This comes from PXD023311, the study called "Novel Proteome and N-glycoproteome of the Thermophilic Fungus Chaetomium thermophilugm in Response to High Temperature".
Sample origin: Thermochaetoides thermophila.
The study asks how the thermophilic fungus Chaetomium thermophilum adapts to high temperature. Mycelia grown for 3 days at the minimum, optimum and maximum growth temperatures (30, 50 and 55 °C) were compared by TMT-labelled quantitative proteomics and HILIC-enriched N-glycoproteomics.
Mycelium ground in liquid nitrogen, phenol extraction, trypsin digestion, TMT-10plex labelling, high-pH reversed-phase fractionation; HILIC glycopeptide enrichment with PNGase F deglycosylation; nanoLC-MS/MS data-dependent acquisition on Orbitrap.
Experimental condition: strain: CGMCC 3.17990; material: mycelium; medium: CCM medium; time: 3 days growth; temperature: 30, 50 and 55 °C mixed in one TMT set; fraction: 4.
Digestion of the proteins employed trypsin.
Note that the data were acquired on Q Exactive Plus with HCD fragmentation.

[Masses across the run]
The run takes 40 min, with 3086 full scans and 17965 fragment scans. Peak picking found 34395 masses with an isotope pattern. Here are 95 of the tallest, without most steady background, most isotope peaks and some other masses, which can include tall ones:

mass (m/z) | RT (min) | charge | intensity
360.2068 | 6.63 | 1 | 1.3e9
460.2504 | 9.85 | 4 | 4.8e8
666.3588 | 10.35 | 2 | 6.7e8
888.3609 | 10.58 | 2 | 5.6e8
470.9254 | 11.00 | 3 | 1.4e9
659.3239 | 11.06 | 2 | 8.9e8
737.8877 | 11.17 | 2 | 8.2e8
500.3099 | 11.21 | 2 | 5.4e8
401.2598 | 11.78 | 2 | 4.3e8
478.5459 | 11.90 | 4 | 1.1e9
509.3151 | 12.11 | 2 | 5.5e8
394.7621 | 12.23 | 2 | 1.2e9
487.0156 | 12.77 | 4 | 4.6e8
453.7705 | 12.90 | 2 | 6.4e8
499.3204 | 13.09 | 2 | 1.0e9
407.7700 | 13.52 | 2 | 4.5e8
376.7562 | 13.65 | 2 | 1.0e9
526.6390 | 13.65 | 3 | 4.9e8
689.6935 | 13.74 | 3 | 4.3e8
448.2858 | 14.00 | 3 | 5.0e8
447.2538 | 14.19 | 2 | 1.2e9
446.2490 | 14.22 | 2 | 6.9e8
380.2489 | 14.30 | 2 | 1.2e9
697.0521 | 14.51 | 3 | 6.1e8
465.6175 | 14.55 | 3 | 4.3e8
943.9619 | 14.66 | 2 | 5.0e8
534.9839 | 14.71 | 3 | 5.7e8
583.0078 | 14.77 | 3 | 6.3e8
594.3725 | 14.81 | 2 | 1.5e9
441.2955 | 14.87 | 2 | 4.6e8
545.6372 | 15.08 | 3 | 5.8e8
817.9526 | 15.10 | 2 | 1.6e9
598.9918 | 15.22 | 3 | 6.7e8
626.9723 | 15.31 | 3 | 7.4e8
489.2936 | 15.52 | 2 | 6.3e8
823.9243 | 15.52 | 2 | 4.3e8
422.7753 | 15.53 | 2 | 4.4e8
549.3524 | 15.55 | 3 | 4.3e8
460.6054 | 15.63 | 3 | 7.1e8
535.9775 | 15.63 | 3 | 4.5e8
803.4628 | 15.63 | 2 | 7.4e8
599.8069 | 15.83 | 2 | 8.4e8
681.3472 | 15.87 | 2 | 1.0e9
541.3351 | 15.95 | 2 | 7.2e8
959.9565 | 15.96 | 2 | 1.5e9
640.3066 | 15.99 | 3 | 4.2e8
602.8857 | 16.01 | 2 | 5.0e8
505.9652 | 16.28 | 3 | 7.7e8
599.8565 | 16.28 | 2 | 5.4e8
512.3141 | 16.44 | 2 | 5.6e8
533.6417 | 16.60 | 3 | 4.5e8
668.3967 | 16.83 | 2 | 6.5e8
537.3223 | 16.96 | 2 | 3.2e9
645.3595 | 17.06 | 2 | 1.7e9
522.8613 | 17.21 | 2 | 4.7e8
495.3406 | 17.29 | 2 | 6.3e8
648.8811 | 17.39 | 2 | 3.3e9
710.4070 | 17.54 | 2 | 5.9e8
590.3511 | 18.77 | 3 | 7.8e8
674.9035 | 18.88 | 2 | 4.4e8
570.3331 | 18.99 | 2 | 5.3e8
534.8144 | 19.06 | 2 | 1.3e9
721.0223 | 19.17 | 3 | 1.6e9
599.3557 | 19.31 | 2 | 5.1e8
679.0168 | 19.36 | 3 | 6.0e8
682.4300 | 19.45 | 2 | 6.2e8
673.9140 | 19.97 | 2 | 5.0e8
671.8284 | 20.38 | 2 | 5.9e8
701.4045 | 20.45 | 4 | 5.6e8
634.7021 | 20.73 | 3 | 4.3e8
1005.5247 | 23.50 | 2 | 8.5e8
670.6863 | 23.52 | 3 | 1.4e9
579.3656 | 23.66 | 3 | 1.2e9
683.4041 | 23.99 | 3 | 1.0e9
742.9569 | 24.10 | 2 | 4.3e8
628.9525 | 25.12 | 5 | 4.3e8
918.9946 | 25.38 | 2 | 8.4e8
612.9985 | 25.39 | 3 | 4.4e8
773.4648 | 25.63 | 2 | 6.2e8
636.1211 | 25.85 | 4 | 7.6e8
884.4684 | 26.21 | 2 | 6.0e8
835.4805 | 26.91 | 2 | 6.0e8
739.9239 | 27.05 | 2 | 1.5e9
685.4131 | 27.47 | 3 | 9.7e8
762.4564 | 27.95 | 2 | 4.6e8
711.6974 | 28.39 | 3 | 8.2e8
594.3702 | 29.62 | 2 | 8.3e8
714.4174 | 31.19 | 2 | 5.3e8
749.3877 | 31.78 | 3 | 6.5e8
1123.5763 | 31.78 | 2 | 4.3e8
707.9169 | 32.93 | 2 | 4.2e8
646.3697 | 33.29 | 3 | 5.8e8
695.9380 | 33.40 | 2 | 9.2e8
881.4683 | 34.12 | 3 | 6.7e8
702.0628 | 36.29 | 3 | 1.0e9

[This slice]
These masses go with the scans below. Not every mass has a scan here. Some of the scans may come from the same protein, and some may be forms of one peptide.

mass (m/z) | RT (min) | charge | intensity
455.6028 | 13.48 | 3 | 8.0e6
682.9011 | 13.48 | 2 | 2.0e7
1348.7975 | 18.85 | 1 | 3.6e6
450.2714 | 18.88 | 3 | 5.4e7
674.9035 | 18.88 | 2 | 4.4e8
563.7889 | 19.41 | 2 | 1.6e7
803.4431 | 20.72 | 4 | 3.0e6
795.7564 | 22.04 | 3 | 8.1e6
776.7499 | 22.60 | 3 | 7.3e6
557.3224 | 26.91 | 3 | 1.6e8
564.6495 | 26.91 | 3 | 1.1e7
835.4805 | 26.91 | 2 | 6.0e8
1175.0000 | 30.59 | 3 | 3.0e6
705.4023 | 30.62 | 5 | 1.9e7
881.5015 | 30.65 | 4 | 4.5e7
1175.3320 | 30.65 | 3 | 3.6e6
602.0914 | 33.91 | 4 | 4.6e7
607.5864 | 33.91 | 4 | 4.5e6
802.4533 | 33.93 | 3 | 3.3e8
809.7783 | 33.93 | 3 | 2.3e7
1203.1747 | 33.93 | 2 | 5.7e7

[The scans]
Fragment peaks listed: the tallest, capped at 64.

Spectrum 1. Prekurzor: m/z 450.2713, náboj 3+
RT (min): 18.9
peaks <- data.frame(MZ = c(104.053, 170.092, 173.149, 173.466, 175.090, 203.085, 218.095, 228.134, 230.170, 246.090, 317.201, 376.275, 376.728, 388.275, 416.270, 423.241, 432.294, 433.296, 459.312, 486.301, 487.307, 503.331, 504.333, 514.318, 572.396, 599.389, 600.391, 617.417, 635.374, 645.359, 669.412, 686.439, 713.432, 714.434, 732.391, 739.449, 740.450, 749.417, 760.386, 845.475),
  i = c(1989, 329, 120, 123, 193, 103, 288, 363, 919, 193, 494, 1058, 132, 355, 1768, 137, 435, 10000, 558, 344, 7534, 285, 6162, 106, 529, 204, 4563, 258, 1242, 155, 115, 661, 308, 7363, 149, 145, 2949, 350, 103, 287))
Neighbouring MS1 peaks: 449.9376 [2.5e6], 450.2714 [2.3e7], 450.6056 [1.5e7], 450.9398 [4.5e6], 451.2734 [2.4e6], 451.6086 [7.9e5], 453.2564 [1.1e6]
Peaks accounted for: y1 +K[TMT6plex] (376.275) | y2 +G (433.296) | y3 +A (504.333) | y4 +M (635.374) | y5 +N (749.417) | b1 +[TMT6plex]-S (317.201) | b2 +V (416.270) | b3 +A (487.307) | b4 +I (600.391) | b5 +N (714.434) | b6 +M (845.475) | y5-NH3 (732.391) | y6-NH3++ (423.241) | a2 (388.275) | a3 (459.312) | a4 (572.396) | a5 (686.439) | internal-MA-CO (175.090) | internal-MA (203.085) | internal-NM-CO (218.095) | internal-IN (228.134) | internal-NM (246.090) | M immonium (104.053) | cleaved tag (230.170)
Proposed sequence: [TMT6plex]-SVAINMAGK[TMT6plex] (secure)

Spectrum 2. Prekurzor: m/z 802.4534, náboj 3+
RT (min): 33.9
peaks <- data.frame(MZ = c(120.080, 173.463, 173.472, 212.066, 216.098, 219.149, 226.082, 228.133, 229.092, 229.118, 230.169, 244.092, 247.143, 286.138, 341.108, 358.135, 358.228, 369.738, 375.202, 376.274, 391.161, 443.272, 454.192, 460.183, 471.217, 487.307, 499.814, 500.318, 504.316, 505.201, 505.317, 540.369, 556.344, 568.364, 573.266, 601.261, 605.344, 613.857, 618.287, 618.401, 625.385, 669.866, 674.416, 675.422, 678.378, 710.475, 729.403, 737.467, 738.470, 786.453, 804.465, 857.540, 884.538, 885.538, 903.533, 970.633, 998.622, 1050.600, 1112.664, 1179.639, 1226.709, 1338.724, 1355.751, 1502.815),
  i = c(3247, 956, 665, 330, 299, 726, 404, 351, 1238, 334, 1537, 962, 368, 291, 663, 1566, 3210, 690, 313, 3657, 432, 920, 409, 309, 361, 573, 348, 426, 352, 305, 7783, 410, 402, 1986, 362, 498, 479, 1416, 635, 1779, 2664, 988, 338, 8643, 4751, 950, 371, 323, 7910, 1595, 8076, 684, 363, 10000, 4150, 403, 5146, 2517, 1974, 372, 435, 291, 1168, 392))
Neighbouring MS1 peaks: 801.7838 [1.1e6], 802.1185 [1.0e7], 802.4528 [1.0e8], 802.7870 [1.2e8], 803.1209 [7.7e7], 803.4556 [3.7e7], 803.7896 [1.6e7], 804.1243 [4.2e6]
Peaks accounted for: y1 +K[TMT6plex] (376.274) | y2 +E (505.317) | y3 +I (618.401) | y4 +G (675.422) | y5 +E (804.465) | y6 +V (903.533) | y7 +F (1050.600) | y8 +E (1179.639) | b1 +[TMT6plex]-Q (358.228) | b3 +PI (568.364) | b4 +G (625.385) | b5 +L (738.470) | b6 +F (885.538) | b7 +I (998.622) | b8 +N (1112.664) | b9 +N (1226.709) | b10 +E (1355.751) | b11 +F (1502.815) | y2-H2O (487.307) | y5-H2O (786.453) | b10-NH3 (1338.724) | a3 (540.369) | a5 (710.475) | a6 (857.540) | internal-NE-CO (216.098) | internal-FV-CO (219.149) | internal-NE-H2O (226.082) | internal-IN (228.133) | internal-NN (229.092) | internal-VE (229.118) | internal-NE (244.092) | internal-FV (247.143) | internal-VEG (286.138) | internal-NNE (358.135) | internal-FIN (375.202) | internal-NEF (391.161) | internal-INNE (471.217) | internal-NNEF (505.201) | F immonium (120.080) | cleaved tag (230.169)
Proposed sequence: [TMT6plex]-QPIGLFINNEFVEGIEK[TMT6plex] (secure)

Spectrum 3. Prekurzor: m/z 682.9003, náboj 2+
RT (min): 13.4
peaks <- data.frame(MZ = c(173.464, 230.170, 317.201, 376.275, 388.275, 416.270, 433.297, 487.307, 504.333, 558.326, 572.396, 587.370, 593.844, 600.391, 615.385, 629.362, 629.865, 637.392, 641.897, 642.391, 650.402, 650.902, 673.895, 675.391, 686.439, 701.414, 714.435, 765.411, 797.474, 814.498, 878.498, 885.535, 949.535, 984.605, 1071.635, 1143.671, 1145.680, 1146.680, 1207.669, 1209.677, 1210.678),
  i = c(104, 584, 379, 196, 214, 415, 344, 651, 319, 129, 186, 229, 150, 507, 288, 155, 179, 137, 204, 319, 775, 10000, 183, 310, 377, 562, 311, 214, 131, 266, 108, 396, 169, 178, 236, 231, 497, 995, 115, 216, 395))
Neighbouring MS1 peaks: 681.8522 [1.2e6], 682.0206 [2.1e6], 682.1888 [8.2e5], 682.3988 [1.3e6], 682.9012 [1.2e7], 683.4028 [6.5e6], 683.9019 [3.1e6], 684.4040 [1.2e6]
Compared with scan 1, the neutral mass is about 15.99 Da heavier. Recurring here: that scan's b1, b2, b3, b4, b5, y1, y2 and y3. Shifted by that mass: scan 1's y5 to 765.411.
Peaks accounted for: y1 +K[TMT6plex] (376.275) | y2 +G (433.297) | y3 +A (504.333) | y5 +NM[Oxidation] (765.411) | y6 +I (878.498) | y7 +A (949.535) | b1 +[TMT6plex]-S (317.201) | b2 +V (416.270) | b3 +A (487.307) | b4 +I (600.391) | b5 +N (714.435) | y4-CH4SO (587.370) | y5-CH4SO (701.414) | y6-CH4SO (814.498) | y7-CH4SO (885.535) | y8-CH4SO (984.605) | b6-CH4SO (797.474) | a2 (388.275) | a4 (572.396) | a5 (686.439) | p-CH4SO++ (650.902) | p-H2O++ (673.895) | cleaved tag (230.170)
Proposed sequence: [TMT6plex]-SVAINM[Oxidation]AGK[TMT6plex] (secure)

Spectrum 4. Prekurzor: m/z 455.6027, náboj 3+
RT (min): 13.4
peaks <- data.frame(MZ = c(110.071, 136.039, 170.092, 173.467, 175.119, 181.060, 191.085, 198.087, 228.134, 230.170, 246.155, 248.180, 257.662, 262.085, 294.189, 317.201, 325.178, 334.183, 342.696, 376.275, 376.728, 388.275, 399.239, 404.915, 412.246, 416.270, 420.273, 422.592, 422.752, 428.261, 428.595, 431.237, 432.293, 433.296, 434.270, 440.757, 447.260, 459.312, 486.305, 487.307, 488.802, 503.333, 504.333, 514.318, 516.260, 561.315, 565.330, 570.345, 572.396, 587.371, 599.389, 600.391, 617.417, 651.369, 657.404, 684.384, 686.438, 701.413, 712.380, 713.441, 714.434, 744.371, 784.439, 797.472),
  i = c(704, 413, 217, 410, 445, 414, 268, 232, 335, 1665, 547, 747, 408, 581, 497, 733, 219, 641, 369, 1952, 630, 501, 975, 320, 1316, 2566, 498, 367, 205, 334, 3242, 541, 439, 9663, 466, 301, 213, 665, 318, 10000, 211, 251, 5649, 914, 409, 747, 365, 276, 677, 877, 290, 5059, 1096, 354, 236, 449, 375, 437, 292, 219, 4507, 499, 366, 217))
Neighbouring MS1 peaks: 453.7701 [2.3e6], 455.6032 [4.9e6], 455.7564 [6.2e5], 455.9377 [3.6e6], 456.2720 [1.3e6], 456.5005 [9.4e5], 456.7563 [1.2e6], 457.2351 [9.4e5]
Same neutral mass as scan 3, in a different charge state and at about the same time. The peaks in common include that scan's b1, b2, b3, b4, b5, y1, y2 and y3.
Peaks accounted for: y1 +K[TMT6plex] (376.275) | y2 +G (433.296) | y3 +A (504.333) | y4 +M[Oxidation] (651.369) | b1 +[TMT6plex]-S (317.201) | b2 +V (416.270) | b3 +A (487.307) | b4 +I (600.391) | b5 +N (714.434) | y4-CH4SO (587.371) | y5-CH4SO (701.413) | y6-NH3++ (431.237) | b6-CH4SO (797.472) | a2 (388.275) | a3 (459.312) | a4 (572.396) | a5 (686.438) | p-CH4SO+++ (434.270) | internal-IN (228.134) | internal-NM[Oxidation] (262.085) | cleaved tag (230.170)
Proposed sequence: [TMT6plex]-SVAINM[Oxidation]AGK[TMT6plex] (secure)

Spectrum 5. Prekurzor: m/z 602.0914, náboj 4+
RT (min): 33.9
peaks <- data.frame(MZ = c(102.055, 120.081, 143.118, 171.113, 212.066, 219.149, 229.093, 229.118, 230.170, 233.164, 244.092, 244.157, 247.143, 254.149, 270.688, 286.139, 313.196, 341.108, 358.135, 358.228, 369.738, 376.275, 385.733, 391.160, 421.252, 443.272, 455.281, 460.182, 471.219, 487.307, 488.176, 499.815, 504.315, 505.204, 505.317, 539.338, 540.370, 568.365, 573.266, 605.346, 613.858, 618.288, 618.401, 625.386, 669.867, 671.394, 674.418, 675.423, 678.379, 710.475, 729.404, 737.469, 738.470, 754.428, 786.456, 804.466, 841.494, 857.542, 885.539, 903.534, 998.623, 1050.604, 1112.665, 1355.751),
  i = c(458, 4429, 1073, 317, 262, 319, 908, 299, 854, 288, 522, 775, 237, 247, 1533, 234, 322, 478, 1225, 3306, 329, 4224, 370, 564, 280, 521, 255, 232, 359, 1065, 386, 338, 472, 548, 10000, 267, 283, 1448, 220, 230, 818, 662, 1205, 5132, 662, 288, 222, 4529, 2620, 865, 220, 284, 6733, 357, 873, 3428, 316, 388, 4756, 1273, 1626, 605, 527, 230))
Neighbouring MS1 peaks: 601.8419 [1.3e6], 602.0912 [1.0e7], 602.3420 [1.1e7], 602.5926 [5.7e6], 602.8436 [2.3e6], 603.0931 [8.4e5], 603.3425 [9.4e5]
The same neutral mass as scan 2, at another charge and at about the same time. Shared peaks include that scan's b10, y1, y2, y3, y4, y5, y6 and y7.
Peaks accounted for: y1 +K[TMT6plex] (376.275) | y2 +E (505.317) | y3 +I (618.401) | y4 +G (675.423) | y5 +E (804.466) | y6 +V (903.534) | y7 +F (1050.604) | b1 +[TMT6plex]-Q (358.228) | b2 +P (455.281) | b3 +I (568.365) | b4 +G (625.386) | b5 +L (738.470) | b6 +F (885.539) | b7 +I (998.623) | b8 +N (1112.665) | b10 +NE (1355.751) | y2-H2O (487.307) | y2-H2O++ (244.157) | y5-H2O (786.456) | a3 (540.370) | a5 (710.475) | a6 (857.542) | internal-IG-CO (143.118) | internal-IG (171.113) | internal-FV-CO (219.149) | internal-NN (229.093) | internal-VE (229.118) | internal-NE (244.092) | internal-FV (247.143) | internal-VEG (286.139) | internal-NNE (358.135) | internal-NEF (391.160) | internal-INNE (471.219) | internal-NNEF (505.204) | E immonium (102.055) | F immonium (120.081) | cleaved tag (230.170)
Proposed sequence: [TMT6plex]-QPIGLFINNEFVEGIEK[TMT6plex] (secure)

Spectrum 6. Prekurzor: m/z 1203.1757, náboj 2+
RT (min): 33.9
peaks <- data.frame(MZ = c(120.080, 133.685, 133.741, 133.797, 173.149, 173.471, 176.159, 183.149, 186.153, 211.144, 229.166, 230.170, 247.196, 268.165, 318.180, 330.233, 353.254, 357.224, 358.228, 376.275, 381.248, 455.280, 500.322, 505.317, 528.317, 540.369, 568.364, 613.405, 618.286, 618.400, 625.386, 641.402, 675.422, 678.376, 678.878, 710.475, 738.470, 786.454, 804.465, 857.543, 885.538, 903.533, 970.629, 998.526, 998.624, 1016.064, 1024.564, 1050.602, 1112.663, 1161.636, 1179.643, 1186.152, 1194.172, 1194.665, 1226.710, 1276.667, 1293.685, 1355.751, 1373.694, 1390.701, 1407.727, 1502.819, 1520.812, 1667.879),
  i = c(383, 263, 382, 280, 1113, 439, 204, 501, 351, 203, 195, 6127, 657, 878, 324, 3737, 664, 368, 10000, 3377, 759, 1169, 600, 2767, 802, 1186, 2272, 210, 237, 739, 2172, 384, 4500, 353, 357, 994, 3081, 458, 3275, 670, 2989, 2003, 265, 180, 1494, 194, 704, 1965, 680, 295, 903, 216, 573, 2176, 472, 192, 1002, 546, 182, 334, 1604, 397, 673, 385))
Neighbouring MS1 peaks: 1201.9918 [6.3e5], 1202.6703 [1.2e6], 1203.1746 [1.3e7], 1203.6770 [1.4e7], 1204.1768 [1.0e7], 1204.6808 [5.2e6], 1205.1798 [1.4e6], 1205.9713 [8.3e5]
The same neutral mass as scan 5, in a different charge state and at about the same time. Shared peaks include scan 5's b10, y1, y2, y3, y4, y5, y6 and y7.
Peaks accounted for: y1 +K[TMT6plex] (376.275) | y2 +E (505.317) | y3 +I (618.400) | y4 +G (675.422) | y5 +E (804.465) | y6 +V (903.533) | y7 +F (1050.602) | y8 +E (1179.643) | y9 +N (1293.685) | y10 +N (1407.727) | y11 +I (1520.812) | y12 +F (1667.879) | y16++ (1024.564) | b1 +[TMT6plex]-Q (358.228) | b2 +P (455.280) | b3 +I (568.364) | b4 +G (625.386) | b5 +L (738.470) | b6 +F (885.538) | b7 +I (998.624) | b8 +N (1112.663) | b9 +N (1226.710) | b10 +E (1355.751) | b11 +F (1502.819) | y5-H2O (786.454) | y8-H2O (1161.636) | y9-NH3 (1276.667) | y10-NH3 (1390.701) | a1 (330.233) | a3 (540.369) | a5 (710.475) | a6 (857.543) | a7 (970.629) | p-H2O++ (1194.172) | p-NH3++ (1194.665) | internal-PI-CO (183.149) | internal-PI (211.144) | internal-PIG (268.165) | internal-GLF (318.180) | internal-PIGL (381.248) | internal-PIGLF (528.317) | internal-PIGLFI (641.402) | F immonium (120.080) | cleaved tag (230.170)
Proposed sequence: [TMT6plex]-QPIGLFINNEFVEGIEK[TMT6plex] (secure)

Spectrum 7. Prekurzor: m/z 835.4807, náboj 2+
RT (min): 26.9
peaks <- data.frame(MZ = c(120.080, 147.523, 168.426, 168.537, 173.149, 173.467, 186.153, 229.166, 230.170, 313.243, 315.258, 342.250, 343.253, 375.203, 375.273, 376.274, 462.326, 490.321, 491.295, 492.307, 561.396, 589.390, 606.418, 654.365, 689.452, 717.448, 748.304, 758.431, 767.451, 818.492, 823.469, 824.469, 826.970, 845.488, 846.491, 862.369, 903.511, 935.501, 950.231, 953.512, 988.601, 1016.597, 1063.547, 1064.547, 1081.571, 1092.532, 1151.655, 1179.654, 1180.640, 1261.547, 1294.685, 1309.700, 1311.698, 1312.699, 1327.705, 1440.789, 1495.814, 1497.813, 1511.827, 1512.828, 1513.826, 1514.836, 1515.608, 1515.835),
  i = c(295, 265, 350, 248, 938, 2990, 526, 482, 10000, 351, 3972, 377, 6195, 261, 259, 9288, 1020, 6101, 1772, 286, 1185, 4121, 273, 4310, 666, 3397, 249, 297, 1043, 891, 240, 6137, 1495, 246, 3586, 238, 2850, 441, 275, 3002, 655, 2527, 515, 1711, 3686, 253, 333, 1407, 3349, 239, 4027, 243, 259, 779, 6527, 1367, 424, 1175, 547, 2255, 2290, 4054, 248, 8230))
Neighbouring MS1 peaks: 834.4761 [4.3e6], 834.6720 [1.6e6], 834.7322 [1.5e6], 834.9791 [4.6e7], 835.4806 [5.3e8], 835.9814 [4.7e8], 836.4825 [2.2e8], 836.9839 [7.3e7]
Peaks accounted for: y1 +K[TMT6plex] (376.274) | y3 +YD (654.365) | y4 +I (767.451) | y5 +G (824.469) | y6 +E (953.512) | y7 +Q (1081.571) | y8 +V (1180.640) | y9 +F (1327.705) | b1 +[TMT6plex]-I (343.253) | b2 +F (490.321) | b3 +V (589.390) | b4 +Q (717.448) | b5 +E (846.491) | b6 +G (903.511) | b7 +I (1016.597) | b8 +Y (1179.654) | b9 +D (1294.685) | y6-H2O (935.501) | y7-NH3 (1064.547) | y9-H2O (1309.700) | a1 (315.258) | a2 (462.326) | a3 (561.396) | a4 (689.452) | a5 (818.492) | a7 (988.601) | p-NH3++ (826.970) | internal-FVQ (375.203) | F immonium (120.080) | cleaved tag (230.170)
Proposed sequence: [TMT6plex]-IFVQEGIYDK[TMT6plex] (secure)

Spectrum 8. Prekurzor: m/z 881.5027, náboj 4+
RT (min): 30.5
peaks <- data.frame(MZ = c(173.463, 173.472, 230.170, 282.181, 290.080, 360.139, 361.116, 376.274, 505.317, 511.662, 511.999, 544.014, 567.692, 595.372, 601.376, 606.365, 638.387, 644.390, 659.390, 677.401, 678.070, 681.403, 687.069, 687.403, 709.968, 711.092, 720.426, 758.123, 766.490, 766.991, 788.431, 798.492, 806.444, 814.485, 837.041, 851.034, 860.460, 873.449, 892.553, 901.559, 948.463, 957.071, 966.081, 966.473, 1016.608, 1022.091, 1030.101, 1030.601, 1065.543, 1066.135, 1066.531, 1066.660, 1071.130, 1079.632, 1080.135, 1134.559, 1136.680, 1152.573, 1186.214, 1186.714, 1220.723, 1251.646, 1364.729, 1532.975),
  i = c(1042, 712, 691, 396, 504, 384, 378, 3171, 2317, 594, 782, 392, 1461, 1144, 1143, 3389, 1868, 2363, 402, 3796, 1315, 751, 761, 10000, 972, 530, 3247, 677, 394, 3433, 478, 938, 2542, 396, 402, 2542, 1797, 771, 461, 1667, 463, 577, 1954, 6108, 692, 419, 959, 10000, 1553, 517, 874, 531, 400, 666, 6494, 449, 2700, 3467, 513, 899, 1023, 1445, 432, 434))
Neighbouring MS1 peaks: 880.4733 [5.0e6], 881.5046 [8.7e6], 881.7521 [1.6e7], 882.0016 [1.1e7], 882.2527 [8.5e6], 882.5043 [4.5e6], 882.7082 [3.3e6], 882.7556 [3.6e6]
Peaks accounted for: y1 +K[TMT6plex] (376.274) | y2 +E (505.317) | y3 +T (606.365) | y4 +A (677.401) | y5 +E (806.444) | y6 +C[Carbamidomethyl] (966.473) | y7 +V (1065.543) | y8 +S (1152.573) | y9 +V (1251.646) | y10 +I (1364.729) | b6++ (709.968) | b7 +N (1532.975) | b7++ (766.991) | b7+++ (511.662) | b8+++ +P (544.014) | b9++ +A (851.034) | b9+++ (567.692) | b10++ +T (901.559) | b10+++ (601.376) | b11++ +E (966.081) | b11+++ (644.390) | b12++ +E (1030.601) | b12+++ (687.403) | b13++ +V (1080.135) | b13+++ (720.426) | b14++ +I (1136.680) | b14+++ (758.123) | b15++ +V (1186.214) | y4-H2O (659.390) | y5-H2O (788.431) | y6-H2O (948.463) | y8-H2O (1134.559) | b10-H2O++ (892.553) | b11-H2O++ (957.071) | b12-NH3++ (1022.091) | b13-H2O++ (1071.130) | b16-H2O++ (1220.723) | internal-C[Carbamidomethyl]E (290.080) | internal-TEE (360.139) | internal-C[Carbamidomethyl]EA (361.116) | cleaved tag (230.170) | b7+++ 13C (511.999) | b15++ 13C (1186.714)
Proposed sequence: [TMT6plex]-K[TMT6plex]K[TMT6plex]FEVVNPATEEVIVSVC[Carbamidomethyl]EATEK[TMT6plex] (secure)

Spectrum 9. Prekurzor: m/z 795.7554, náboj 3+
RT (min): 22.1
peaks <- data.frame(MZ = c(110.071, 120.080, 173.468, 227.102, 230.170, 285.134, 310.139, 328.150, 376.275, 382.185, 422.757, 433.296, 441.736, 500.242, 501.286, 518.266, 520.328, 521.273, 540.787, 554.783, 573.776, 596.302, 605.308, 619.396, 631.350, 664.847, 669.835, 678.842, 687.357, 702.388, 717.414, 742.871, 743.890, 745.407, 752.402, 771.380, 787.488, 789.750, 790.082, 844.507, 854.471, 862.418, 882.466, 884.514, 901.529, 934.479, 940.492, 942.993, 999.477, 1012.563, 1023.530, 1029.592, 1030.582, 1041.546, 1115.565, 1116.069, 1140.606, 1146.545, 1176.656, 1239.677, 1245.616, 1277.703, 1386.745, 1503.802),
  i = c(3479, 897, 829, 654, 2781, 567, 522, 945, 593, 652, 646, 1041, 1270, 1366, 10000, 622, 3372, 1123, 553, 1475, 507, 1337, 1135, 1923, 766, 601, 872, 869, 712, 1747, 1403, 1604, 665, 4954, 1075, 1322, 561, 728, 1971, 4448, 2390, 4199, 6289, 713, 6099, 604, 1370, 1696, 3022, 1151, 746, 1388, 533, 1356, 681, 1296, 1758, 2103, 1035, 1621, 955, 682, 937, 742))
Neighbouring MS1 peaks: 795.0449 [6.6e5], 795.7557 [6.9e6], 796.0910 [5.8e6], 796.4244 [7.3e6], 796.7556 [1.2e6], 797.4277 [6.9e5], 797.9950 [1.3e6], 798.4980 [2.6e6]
Peaks accounted for: none made
Proposed sequence: not identified

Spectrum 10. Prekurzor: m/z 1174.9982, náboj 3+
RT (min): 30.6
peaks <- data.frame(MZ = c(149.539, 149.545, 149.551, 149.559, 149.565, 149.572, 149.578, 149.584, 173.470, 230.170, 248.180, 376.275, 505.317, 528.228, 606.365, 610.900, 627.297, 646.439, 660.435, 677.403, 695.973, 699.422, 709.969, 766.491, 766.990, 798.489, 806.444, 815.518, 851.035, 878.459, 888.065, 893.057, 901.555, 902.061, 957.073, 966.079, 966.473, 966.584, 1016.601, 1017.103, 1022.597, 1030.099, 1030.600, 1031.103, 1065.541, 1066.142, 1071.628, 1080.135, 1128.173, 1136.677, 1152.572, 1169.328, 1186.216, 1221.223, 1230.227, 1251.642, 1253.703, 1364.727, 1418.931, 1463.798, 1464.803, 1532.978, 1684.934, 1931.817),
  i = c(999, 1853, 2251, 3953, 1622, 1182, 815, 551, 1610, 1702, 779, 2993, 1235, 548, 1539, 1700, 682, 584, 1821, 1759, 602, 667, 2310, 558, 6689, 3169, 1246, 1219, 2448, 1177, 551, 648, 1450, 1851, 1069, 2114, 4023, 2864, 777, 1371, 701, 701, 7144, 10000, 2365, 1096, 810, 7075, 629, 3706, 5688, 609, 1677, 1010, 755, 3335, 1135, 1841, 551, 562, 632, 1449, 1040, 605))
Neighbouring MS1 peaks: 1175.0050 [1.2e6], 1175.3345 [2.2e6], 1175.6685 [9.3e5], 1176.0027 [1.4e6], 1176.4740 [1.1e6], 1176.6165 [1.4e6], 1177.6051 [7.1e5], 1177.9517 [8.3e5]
Same neutral mass as scan 8, at another charge and at about the same time. The peaks in common include that scan's y3, y4, y5, y6, y7, y8, y9 and y10.
Peaks accounted for: y1 +K[TMT6plex] (376.275) | y2 +E (505.317) | y3 +T (606.365) | y4 +A (677.403) | y5 +E (806.444) | y6 +C[Carbamidomethyl] (966.473) | y7 +V (1065.541) | y8 +S (1152.572) | y9 +V (1251.642) | y10 +I (1364.727) | y11 +V (1463.798) | b4++ (610.900) | b5++ +V (660.435) | b6 +V (1418.931) | b6++ (709.969) | b7 +N (1532.978) | b7++ (766.990) | b8++ +P (815.518) | b9++ +A (851.035) | b10++ +T (901.555) | b11++ +E (966.079) | b12++ +E (1030.600) | b13++ +V (1080.135) | b14++ +I (1136.677) | b15++ +V (1186.216) | b11-H2O++ (957.073) | b13-NH3++ (1071.628) | b14-NH3++ (1128.173) | b16-NH3++ (1221.223) | p-NH3+++ (1169.328) | internal-PATEE (528.228) | internal-PATEEV (627.297) | cleaved tag (230.170) | b10++ 13C (902.061) | b11++ 13C (966.584) | b12++ 13C (1031.103) | y11 13C (1464.803)
Proposed sequence: [TMT6plex]-K[TMT6plex]K[TMT6plex]FEVVNPATEEVIVSVC[Carbamidomethyl]EATEK[TMT6plex] (secure)

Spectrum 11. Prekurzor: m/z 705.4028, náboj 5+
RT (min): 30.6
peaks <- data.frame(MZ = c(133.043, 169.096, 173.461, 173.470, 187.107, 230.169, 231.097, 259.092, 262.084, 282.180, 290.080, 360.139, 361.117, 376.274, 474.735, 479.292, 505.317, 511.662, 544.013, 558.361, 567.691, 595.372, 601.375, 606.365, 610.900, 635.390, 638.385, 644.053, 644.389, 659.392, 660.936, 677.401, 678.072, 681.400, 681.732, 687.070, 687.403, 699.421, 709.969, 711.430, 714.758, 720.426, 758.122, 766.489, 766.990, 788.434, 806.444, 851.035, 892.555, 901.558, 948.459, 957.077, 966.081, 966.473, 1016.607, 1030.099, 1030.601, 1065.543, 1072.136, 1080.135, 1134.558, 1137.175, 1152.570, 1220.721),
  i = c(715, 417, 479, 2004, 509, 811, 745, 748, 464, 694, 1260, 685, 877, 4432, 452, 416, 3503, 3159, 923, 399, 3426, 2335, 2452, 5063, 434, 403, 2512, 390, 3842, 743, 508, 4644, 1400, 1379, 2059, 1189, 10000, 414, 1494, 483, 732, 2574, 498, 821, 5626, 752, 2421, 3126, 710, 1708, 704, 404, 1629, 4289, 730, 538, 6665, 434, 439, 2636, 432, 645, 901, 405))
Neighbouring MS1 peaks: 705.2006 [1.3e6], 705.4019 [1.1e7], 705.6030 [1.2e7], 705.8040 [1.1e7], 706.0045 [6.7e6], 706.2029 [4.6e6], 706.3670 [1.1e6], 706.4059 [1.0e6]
Same neutral mass as scan 8, at another charge and at about the same time. The peaks in common include that scan's y1, y2, y3, y4, y5, y6, y7 and y8.
Peaks accounted for: y1 +K[TMT6plex] (376.274) | y2 +E (505.317) | y3 +T (606.365) | y4 +A (677.401) | y5 +E (806.444) | y6 +C[Carbamidomethyl] (966.473) | y7 +V (1065.543) | y8 +S (1152.570) | b4++ (610.900) | b6++ +VV (709.969) | b7++ +N (766.990) | b7+++ (511.662) | b8+++ +P (544.013) | b9++ +A (851.035) | b9+++ (567.691) | b10++ +T (901.558) | b10+++ (601.375) | b11++ +E (966.081) | b11+++ (644.389) | b12++ +E (1030.601) | b12+++ (687.403) | b13++ +V (1080.135) | b13+++ (720.426) | b14+++ +I (758.122) | y4-H2O (659.392) | y5-H2O (788.434) | y6-H2O (948.459) | y6-H2O++ (474.735) | y8-H2O (1134.558) | b10-H2O++ (892.555) | b11-H2O++ (957.077) | b16-H2O++ (1220.721) | internal-PA (169.096) | internal-VS (187.107) | internal-TE (231.097) | internal-EE (259.092) | internal-C[Carbamidomethyl]E-CO (262.084) | internal-C[Carbamidomethyl]E (290.080) | internal-TEE (360.139) | internal-C[Carbamidomethyl]EA (361.117) | C(cam) immonium (133.043) | cleaved tag (230.169)
Proposed sequence: [TMT6plex]-K[TMT6plex]K[TMT6plex]FEVVNPATEEVIVSVC[Carbamidomethyl]EATEK[TMT6plex] (secure)

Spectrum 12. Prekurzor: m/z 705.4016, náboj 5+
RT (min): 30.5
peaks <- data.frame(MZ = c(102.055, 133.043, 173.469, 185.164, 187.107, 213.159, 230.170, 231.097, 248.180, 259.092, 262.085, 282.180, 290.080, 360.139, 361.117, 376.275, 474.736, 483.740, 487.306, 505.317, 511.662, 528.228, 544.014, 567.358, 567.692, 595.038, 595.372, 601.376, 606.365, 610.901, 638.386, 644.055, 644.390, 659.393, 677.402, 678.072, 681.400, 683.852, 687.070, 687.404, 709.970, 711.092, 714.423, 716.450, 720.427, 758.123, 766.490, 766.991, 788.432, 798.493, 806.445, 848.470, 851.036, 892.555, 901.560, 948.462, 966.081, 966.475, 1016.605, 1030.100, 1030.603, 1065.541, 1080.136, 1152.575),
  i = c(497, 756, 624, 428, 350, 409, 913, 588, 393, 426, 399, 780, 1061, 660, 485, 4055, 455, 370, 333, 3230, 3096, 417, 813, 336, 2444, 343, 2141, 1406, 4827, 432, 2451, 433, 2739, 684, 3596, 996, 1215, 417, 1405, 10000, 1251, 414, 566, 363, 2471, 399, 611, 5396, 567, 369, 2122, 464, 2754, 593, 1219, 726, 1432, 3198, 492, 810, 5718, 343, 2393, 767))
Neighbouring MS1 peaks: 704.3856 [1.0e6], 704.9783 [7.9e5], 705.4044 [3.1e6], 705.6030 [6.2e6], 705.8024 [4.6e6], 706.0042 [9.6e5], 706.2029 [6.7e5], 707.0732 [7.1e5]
The same neutral mass as scan 10, in a different charge state and at about the same time. The peaks in common include that scan's y1, y2, y3, y4, y5, y6, y7 and y8.
Peaks accounted for: y1 +K[TMT6plex] (376.275) | y2 +E (505.317) | y3 +T (606.365) | y4 +A (677.402) | y5 +E (806.445) | y6 +C[Carbamidomethyl] (966.475) | y6++ (483.740) | y7 +V (1065.541) | y8 +S (1152.575) | b4++ (610.901) | b6++ +VV (709.970) | b7++ +N (766.991) | b7+++ (511.662) | b8+++ +P (544.014) | b9++ +A (851.036) | b9+++ (567.692) | b10++ +T (901.560) | b10+++ (601.376) | b11++ +E (966.081) | b11+++ (644.390) | b12++ +E (1030.603) | b12+++ (687.404) | b13++ +V (1080.136) | b13+++ (720.427) | b14+++ +I (758.123) | y2-H2O (487.306) | y4-H2O (659.393) | y5-H2O (788.432) | y6-H2O (948.462) | y6-H2O++ (474.736) | b10-H2O++ (892.555) | internal-VI-CO (185.164) | internal-VS (187.107) | internal-VI (213.159) | internal-TE (231.097) | internal-EE (259.092) | internal-C[Carbamidomethyl]E-CO (262.085) | internal-C[Carbamidomethyl]E (290.080) | internal-TEE (360.139) | internal-C[Carbamidomethyl]EA (361.117) | internal-PATEE (528.228) | E immonium (102.055) | C(cam) immonium (133.043) | cleaved tag (230.170)
Proposed sequence: [TMT6plex]-K[TMT6plex]K[TMT6plex]FEVVNPATEEVIVSVC[Carbamidomethyl]EATEK[TMT6plex] (secure)

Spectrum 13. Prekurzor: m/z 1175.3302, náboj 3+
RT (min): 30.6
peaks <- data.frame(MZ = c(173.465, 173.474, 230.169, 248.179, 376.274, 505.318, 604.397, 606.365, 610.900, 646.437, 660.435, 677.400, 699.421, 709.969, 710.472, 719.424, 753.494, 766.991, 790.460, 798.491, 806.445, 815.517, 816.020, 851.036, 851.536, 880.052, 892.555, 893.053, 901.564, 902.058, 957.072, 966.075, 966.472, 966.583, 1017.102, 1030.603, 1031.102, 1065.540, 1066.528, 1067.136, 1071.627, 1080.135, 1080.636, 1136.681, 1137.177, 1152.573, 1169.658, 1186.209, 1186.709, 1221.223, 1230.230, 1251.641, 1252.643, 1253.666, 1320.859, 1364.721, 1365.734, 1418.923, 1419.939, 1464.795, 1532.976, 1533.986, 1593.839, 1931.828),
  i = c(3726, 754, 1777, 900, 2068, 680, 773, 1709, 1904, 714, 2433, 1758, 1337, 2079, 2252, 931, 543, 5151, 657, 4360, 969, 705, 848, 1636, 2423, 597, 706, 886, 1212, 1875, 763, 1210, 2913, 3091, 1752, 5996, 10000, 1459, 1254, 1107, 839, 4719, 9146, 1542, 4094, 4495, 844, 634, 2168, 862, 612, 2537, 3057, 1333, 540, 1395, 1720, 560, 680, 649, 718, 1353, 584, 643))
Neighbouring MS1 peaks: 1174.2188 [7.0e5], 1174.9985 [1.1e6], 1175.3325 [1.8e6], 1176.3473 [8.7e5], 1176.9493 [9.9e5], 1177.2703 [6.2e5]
Peaks accounted for: y1 +K[TMT6plex] (376.274) | y2 +E (505.318) | y3 +T (606.365) | y4 +A (677.400) | y5 +E (806.445) | y6 +C[Carbamidomethyl] (966.472) | y7 +V (1065.540) | y8 +S (1152.573) | y9 +V (1251.641) | y10 +I (1364.721) | b4++ (610.900) | b5++ +V (660.435) | b6 +V (1418.923) | b6++ (709.969) | b7 +N (1532.976) | b7++ (766.991) | b8++ +P (815.517) | b9++ +A (851.036) | b10++ +T (901.564) | b11++ +E (966.075) | b12++ +E (1030.603) | b13++ +V (1080.135) | b14++ +I (1136.681) | b15++ +V (1186.209) | b10-H2O++ (892.555) | b10-NH3++ (893.053) | b11-H2O++ (957.072) | b13-NH3++ (1071.627) | b16-NH3++ (1221.223) | cleaved tag (230.169) | b6++ 13C (710.472) | b8++ 13C (816.020) | b9++ 13C (851.536) | b10++ 13C (902.058) | b11++ 13C (966.583) | b12++ 13C (1031.102) | b13++ 13C (1080.636) | b14++ 13C (1137.177) | b15++ 13C (1186.709) | y9 13C (1252.643) | y10 13C (1365.734) | b6 13C (1419.939) | b7 13C (1533.986)
Proposed sequence: [TMT6plex]-K[TMT6plex]K[TMT6plex]FEVVNPATEEVIVSVC[Carbamidomethyl]EATEK[TMT6plex] via the M+1 peak (favoured)

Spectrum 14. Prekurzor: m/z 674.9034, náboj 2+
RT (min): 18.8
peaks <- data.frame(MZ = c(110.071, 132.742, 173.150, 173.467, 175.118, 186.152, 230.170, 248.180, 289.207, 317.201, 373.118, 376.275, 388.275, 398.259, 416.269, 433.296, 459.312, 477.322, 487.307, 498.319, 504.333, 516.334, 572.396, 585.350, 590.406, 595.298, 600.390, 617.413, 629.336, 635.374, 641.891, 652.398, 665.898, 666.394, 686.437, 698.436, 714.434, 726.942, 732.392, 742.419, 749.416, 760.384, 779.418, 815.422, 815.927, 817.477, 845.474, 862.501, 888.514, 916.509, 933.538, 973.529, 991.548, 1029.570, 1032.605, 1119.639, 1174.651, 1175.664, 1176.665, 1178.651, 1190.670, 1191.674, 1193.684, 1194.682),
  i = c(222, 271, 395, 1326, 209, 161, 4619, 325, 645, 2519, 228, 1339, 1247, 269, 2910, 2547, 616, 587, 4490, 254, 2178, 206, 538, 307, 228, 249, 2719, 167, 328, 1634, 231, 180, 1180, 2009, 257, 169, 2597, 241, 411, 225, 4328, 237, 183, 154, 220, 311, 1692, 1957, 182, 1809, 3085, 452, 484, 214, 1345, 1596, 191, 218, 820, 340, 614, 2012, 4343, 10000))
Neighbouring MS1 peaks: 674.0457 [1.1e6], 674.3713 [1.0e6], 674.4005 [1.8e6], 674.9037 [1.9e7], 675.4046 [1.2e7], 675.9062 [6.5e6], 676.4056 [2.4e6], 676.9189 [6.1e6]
The same neutral mass as scan 1, in a different charge state and at about the same time. Recurring here: scan 1's b4, b5, b6, y1, y2, y3, y4 and y5.
Peaks accounted for: y1 +K[TMT6plex] (376.275) | y2 +G (433.296) | y3 +A (504.333) | y4 +M (635.374) | y5 +N (749.416) | y6 +I (862.501) | y7 +A (933.538) | y8 +V (1032.605) | b1 +[TMT6plex]-S (317.201) | b2 +V (416.269) | b3 +A (487.307) | b4 +I (600.390) | b5 +N (714.434) | b6 +M (845.474) | b7 +A (916.509) | b8 +G (973.529) | y5-NH3 (732.392) | b2-H2O (398.259) | a1 (289.207) | a2 (388.275) | a3 (459.312) | a4 (572.396) | a5 (686.437) | a6 (817.477) | a7 (888.514) | p-H2O++ (665.898) | p-NH3++ (666.394) | cleaved tag (230.170)
Proposed sequence: [TMT6plex]-SVAINMAGK[TMT6plex] (secure)

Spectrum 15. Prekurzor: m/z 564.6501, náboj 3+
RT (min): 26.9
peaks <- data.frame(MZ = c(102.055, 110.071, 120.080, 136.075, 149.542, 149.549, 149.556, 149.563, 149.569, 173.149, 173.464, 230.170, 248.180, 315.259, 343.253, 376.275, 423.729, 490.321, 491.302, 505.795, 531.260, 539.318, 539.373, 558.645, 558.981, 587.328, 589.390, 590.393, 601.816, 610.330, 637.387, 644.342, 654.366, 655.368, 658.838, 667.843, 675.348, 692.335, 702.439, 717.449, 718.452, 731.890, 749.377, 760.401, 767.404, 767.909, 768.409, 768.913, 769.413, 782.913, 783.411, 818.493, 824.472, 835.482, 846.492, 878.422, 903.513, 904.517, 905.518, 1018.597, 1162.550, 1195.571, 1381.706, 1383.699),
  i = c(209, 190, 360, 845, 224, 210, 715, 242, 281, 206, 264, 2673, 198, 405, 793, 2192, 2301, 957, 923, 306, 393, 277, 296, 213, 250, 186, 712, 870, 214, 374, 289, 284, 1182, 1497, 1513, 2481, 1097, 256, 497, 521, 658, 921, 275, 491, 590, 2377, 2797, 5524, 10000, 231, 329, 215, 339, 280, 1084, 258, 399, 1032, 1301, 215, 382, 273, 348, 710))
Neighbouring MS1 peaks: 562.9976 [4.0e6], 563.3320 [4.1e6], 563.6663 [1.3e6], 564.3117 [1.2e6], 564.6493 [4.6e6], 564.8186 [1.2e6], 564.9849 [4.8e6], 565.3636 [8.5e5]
Peaks accounted for: none made
Proposed sequence: not identified

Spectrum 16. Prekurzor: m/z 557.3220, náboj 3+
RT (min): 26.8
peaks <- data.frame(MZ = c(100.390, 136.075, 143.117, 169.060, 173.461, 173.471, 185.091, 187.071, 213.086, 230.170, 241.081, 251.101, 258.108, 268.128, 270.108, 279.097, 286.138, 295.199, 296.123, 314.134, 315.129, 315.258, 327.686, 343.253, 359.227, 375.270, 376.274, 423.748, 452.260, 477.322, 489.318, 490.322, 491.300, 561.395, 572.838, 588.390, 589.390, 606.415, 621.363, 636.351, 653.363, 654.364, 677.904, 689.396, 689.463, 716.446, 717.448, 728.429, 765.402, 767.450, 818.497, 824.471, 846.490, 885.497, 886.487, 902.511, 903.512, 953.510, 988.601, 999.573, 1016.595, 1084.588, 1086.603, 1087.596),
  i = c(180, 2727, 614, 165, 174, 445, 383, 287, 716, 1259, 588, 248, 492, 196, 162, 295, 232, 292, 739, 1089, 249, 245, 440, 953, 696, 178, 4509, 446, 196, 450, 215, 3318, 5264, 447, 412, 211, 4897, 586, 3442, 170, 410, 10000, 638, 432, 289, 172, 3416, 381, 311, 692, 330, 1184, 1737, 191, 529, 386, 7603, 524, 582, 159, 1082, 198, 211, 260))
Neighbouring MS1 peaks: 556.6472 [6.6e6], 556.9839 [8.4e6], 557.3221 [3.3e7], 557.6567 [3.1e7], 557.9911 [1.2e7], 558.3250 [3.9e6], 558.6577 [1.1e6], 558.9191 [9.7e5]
The same neutral mass as scan 7, at another charge and at about the same time. The peaks in common include scan 7's b5, b6, b7, y1, y3, y4, y5 and y6.
Peaks accounted for: y1 +K[TMT6plex] (376.274) | y2 +D (491.300) | y3 +Y (654.364) | y3++ (327.686) | y4 +I (767.450) | y5 +G (824.471) | y6 +E (953.510) | b1 +[TMT6plex]-I (343.253) | b2 +F (490.322) | b3 +V (589.390) | b4 +Q (717.448) | b5 +E (846.490) | b6 +G (903.512) | b7 +I (1016.595) | y3-H2O (636.351) | b6-H2O (885.497) | b6-NH3 (886.487) | b7-NH3 (999.573) | a1 (315.258) | a3 (561.395) | a5 (818.497) | a7 (988.601) | internal-EG-H2O (169.060) | internal-EG (187.071) | internal-YD-CO (251.101) | internal-QE (258.108) | internal-YD (279.097) | internal-QEG (315.129) | Y immonium (136.075) | cleaved tag (230.170)
Proposed sequence: [TMT6plex]-IFVQEGIYDK[TMT6plex] (secure)

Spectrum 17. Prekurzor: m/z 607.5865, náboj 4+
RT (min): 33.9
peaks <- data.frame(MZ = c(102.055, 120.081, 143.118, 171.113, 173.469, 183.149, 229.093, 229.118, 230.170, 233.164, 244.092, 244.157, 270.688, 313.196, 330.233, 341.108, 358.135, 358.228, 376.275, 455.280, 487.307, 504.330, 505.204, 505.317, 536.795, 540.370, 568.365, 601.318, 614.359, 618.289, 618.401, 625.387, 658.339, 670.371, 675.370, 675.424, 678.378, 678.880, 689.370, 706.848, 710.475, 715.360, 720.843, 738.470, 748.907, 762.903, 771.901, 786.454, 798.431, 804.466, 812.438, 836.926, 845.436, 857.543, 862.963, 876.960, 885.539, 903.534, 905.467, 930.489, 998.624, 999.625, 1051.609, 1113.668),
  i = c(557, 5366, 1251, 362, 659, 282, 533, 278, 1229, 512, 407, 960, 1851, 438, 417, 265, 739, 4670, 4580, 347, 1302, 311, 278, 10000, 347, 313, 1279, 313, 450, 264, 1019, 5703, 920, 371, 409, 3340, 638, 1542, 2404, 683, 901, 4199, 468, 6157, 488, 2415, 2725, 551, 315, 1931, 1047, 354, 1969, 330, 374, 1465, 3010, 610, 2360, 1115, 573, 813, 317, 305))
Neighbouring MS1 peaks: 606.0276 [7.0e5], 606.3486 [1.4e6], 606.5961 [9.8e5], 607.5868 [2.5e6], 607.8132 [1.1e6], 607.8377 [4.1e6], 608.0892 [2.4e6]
Against scan 2, the neutral mass is about 21.98 Da heavier. Recurring here: that scan's b6, b7, y1, y2, y3, y4, y5 and y6.
Peaks accounted for: y1 +K[TMT6plex] (376.275) | y2 +E (505.317) | y3 +I (618.401) | y4 +G (675.424) | y5 +E (804.466) | y6 +V (903.534) | y8++ +E[Cation:Na]F (601.318) | y9++ +N (658.339) | y10++ +N (715.360) | y11++ +I (771.901) | y12++ +F (845.436) | y14++ +GL (930.489) | b1 +[TMT6plex]-Q (358.228) | b2 +P (455.280) | b3 +I (568.365) | b4 +G (625.387) | b5 +L (738.470) | b6 +F (885.539) | b7 +I (998.624) | y2-H2O (487.307) | y2-H2O++ (244.157) | y5-H2O (786.454) | y10-NH3++ (706.848) | y11-H2O++ (762.903) | y12-NH3++ (836.926) | a1 (330.233) | a3 (540.370) | a5 (710.475) | a6 (857.543) | internal-IG-CO (143.118) | internal-IG (171.113) | internal-NN (229.093) | internal-VE (229.118) | E immonium (102.055) | F immonium (120.081) | cleaved tag (230.170)
Proposed sequence: [TMT6plex]-QPIGLFINNEFVEGIEK[TMT6plex] with a sodium ion in place of a proton (+21.982 Da) (unlocalised) (probable)

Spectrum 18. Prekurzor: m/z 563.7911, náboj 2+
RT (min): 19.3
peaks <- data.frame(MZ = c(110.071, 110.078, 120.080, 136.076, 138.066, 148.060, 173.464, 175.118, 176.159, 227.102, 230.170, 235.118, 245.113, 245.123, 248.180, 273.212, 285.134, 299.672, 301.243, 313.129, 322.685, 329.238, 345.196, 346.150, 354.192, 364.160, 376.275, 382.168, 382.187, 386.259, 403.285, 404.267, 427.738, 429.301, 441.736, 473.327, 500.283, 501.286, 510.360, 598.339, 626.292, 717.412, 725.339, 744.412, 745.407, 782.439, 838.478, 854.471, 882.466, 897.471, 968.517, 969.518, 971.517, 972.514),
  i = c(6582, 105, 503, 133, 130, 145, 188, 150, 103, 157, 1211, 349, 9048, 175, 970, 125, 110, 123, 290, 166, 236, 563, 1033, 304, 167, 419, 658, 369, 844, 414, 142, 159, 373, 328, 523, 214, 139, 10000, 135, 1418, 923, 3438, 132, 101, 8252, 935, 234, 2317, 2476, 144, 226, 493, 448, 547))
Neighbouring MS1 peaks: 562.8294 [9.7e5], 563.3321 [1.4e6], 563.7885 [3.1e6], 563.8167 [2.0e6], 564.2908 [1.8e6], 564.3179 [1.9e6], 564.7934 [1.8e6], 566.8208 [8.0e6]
Peaks accounted for: y1 +E (148.060) | y2 +P (245.113) | y3 +H (382.168) | y5 +PF (626.292) | b1 +[TMT6plex]-V (329.238) | b2 +G (386.259) | b3 +D (501.286) | b4 +P (598.339) | b5 +F (745.407) | b6 +H (882.466) | b6++ (441.736) | y2-H2O (227.102) | y3-H2O (364.160) | a1 (301.243) | a5 (717.412) | a6 (854.471) | internal-HP (235.118) | internal-FH (285.134) | internal-PFH (382.187) | H immonium (110.071) | F immonium (120.080) | cleaved tag (230.170)
Proposed sequence: [TMT6plex]-VGDPFHPE (secure)

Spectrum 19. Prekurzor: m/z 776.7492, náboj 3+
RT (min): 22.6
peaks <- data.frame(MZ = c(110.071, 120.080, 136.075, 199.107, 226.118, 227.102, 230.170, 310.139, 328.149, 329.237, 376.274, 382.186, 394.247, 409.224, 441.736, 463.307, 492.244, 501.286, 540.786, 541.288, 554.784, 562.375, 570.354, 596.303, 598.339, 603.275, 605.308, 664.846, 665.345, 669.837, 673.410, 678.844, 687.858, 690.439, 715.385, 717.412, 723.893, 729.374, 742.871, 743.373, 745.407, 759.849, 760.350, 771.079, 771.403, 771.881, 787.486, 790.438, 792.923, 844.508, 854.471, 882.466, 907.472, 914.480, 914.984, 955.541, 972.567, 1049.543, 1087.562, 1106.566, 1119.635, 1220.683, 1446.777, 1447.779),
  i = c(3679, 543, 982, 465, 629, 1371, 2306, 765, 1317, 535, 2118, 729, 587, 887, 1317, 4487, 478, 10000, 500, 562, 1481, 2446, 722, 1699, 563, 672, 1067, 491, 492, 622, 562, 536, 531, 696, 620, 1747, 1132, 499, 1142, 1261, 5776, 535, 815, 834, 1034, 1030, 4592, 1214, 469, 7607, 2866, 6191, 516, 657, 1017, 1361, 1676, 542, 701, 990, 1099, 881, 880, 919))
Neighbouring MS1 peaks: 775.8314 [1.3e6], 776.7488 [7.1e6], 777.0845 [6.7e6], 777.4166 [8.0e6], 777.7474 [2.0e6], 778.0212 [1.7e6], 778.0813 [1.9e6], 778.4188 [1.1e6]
Compared with scan 18, this peptide measures about 1201.66 Da heavier. Shared peaks include scan 18's b1, b3, b4, b5, b6 and b6++. Moved by the same mass: that scan's y2 to 1446.777 (y11 here).
Peaks accounted for: y1 +K[TMT6plex] (376.274) | y2 +S (463.307) | y3 +V (562.375) | y4 +Q (690.439) | y5 +P (787.486) | y5++ (394.247) | y6 +G (844.508) | y7 +Q (972.567) | y8 +F (1119.635) | y9 +T (1220.683) | y11 +PE (1446.777) | y11++ (723.893) | y14++ +PFH (914.480) | b1 +[TMT6plex]-V (329.237) | b3 +GD (501.286) | b4 +P (598.339) | b5 +F (745.407) | b6 +H (882.466) | b6++ (441.736) | b8++ +PE (554.784) | b9++ +T (605.308) | b10++ +F (678.844) | b11++ +Q (742.871) | y4-NH3 (673.410) | y7-NH3 (955.541) | y11-NH3++ (715.385) | b9-H2O++ (596.303) | b10-H2O++ (669.837) | a5 (717.412) | a6 (854.471) | p-NH3+++ (771.079) | internal-PE-CO (199.107) | internal-PQ (226.118) | internal-PE (227.102) | internal-PET-H2O (310.139) | internal-PET (328.149) | internal-PFH (382.186) | internal-PETFQ (603.275) | H immonium (110.071) | F immonium (120.080) | cleaved tag (230.170) | b11++ 13C (743.373) | y14++ 13C (914.984) | y11 13C (1447.779)
Proposed sequence: [TMT6plex]-VGDPFHPETFQGPQVSK[TMT6plex] (secure)
Likely interfering peptide: [TMT6plex]-ANIYTDAAGYATVGYGHK[TMT6plex]/3 at m/z 777.41, with y3 (570.354) | y5 (790.438) | b6 (907.472) | b8 (1049.543) | b9 (1106.566)

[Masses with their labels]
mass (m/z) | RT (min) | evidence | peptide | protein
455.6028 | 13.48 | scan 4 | [TMT6plex]-SVAINM[Oxidation]AGK[TMT6plex] | aldehyde dehydrogenase (NAD(+)) (G0RYG1)
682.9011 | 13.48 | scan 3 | [TMT6plex]-SVAINM[Oxidation]AGK[TMT6plex] | aldehyde dehydrogenase (NAD(+)) (G0RYG1)
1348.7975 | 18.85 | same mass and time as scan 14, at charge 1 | [TMT6plex]-SVAINMAGK[TMT6plex] | aldehyde dehydrogenase (NAD(+)) (G0RYG1)
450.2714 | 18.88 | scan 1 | [TMT6plex]-SVAINMAGK[TMT6plex] | aldehyde dehydrogenase (NAD(+)) (G0RYG1)
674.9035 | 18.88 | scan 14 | [TMT6plex]-SVAINMAGK[TMT6plex] | aldehyde dehydrogenase (NAD(+)) (G0RYG1)
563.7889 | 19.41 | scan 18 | [TMT6plex]-VGDPFHPE | aldehyde dehydrogenase (NAD(+)) (G0RYG1)
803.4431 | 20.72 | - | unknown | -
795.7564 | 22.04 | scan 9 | unknown | -
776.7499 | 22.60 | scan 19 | [TMT6plex]-VGDPFHPETFQGPQVSK[TMT6plex] | aldehyde dehydrogenase (NAD(+)) (G0RYG1)
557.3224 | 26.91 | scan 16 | [TMT6plex]-IFVQEGIYDK[TMT6plex] | aldehyde dehydrogenase (NAD(+)) (G0RYG1)
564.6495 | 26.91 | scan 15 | unknown | -
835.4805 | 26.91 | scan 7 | [TMT6plex]-IFVQEGIYDK[TMT6plex] | aldehyde dehydrogenase (NAD(+)) (G0RYG1)
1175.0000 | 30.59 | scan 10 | [TMT6plex]-K[TMT6plex]K[TMT6plex]FEVVNPATEEVIVSVC[Carbamidomethyl]EATEK[TMT6plex] | aldehyde dehydrogenase (NAD(+)) (G0RYG1)
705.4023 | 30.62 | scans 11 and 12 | [TMT6plex]-K[TMT6plex]K[TMT6plex]FEVVNPATEEVIVSVC[Carbamidomethyl]EATEK[TMT6plex] | aldehyde dehydrogenase (NAD(+)) (G0RYG1)
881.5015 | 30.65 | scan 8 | [TMT6plex]-K[TMT6plex]K[TMT6plex]FEVVNPATEEVIVSVC[Carbamidomethyl]EATEK[TMT6plex] | aldehyde dehydrogenase (NAD(+)) (G0RYG1)
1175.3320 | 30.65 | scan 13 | [TMT6plex]-K[TMT6plex]K[TMT6plex]FEVVNPATEEVIVSVC[Carbamidomethyl]EATEK[TMT6plex] via the M+1 peak (uncertain) | aldehyde dehydrogenase (NAD(+)) (G0RYG1), if the peptide is right
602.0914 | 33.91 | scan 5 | [TMT6plex]-QPIGLFINNEFVEGIEK[TMT6plex] | aldehyde dehydrogenase (NAD(+)) (G0RYG1)
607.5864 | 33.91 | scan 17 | [TMT6plex]-QPIGLFINNEFVEGIEK[TMT6plex] with a sodium ion in place of a proton (+21.982 Da) (unlocalised) | aldehyde dehydrogenase (NAD(+)) (G0RYG1)
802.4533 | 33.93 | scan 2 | [TMT6plex]-QPIGLFINNEFVEGIEK[TMT6plex] | aldehyde dehydrogenase (NAD(+)) (G0RYG1)
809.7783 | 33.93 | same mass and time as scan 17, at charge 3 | [TMT6plex]-QPIGLFINNEFVEGIEK[TMT6plex] plus a sodium ion in place of a proton (+21.982 Da), site not determined | aldehyde dehydrogenase (NAD(+)) (G0RYG1)
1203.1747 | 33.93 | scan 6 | [TMT6plex]-QPIGLFINNEFVEGIEK[TMT6plex] | aldehyde dehydrogenase (NAD(+)) (G0RYG1)

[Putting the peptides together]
- Scans 1, 2, 3, 4, 5, 6, 7, 8, 10, 11, 12, 14, 16, 17, 18 and 19: 6 peptides of aldehyde dehydrogenase (NAD(+)) (CTHT_0006570, G0RYG1, Chaetomium thermophilum). These scans cover residues 111-150, 398-407, 421-437 and 580-588 of its 590 residues. Scan 13 may belong here too.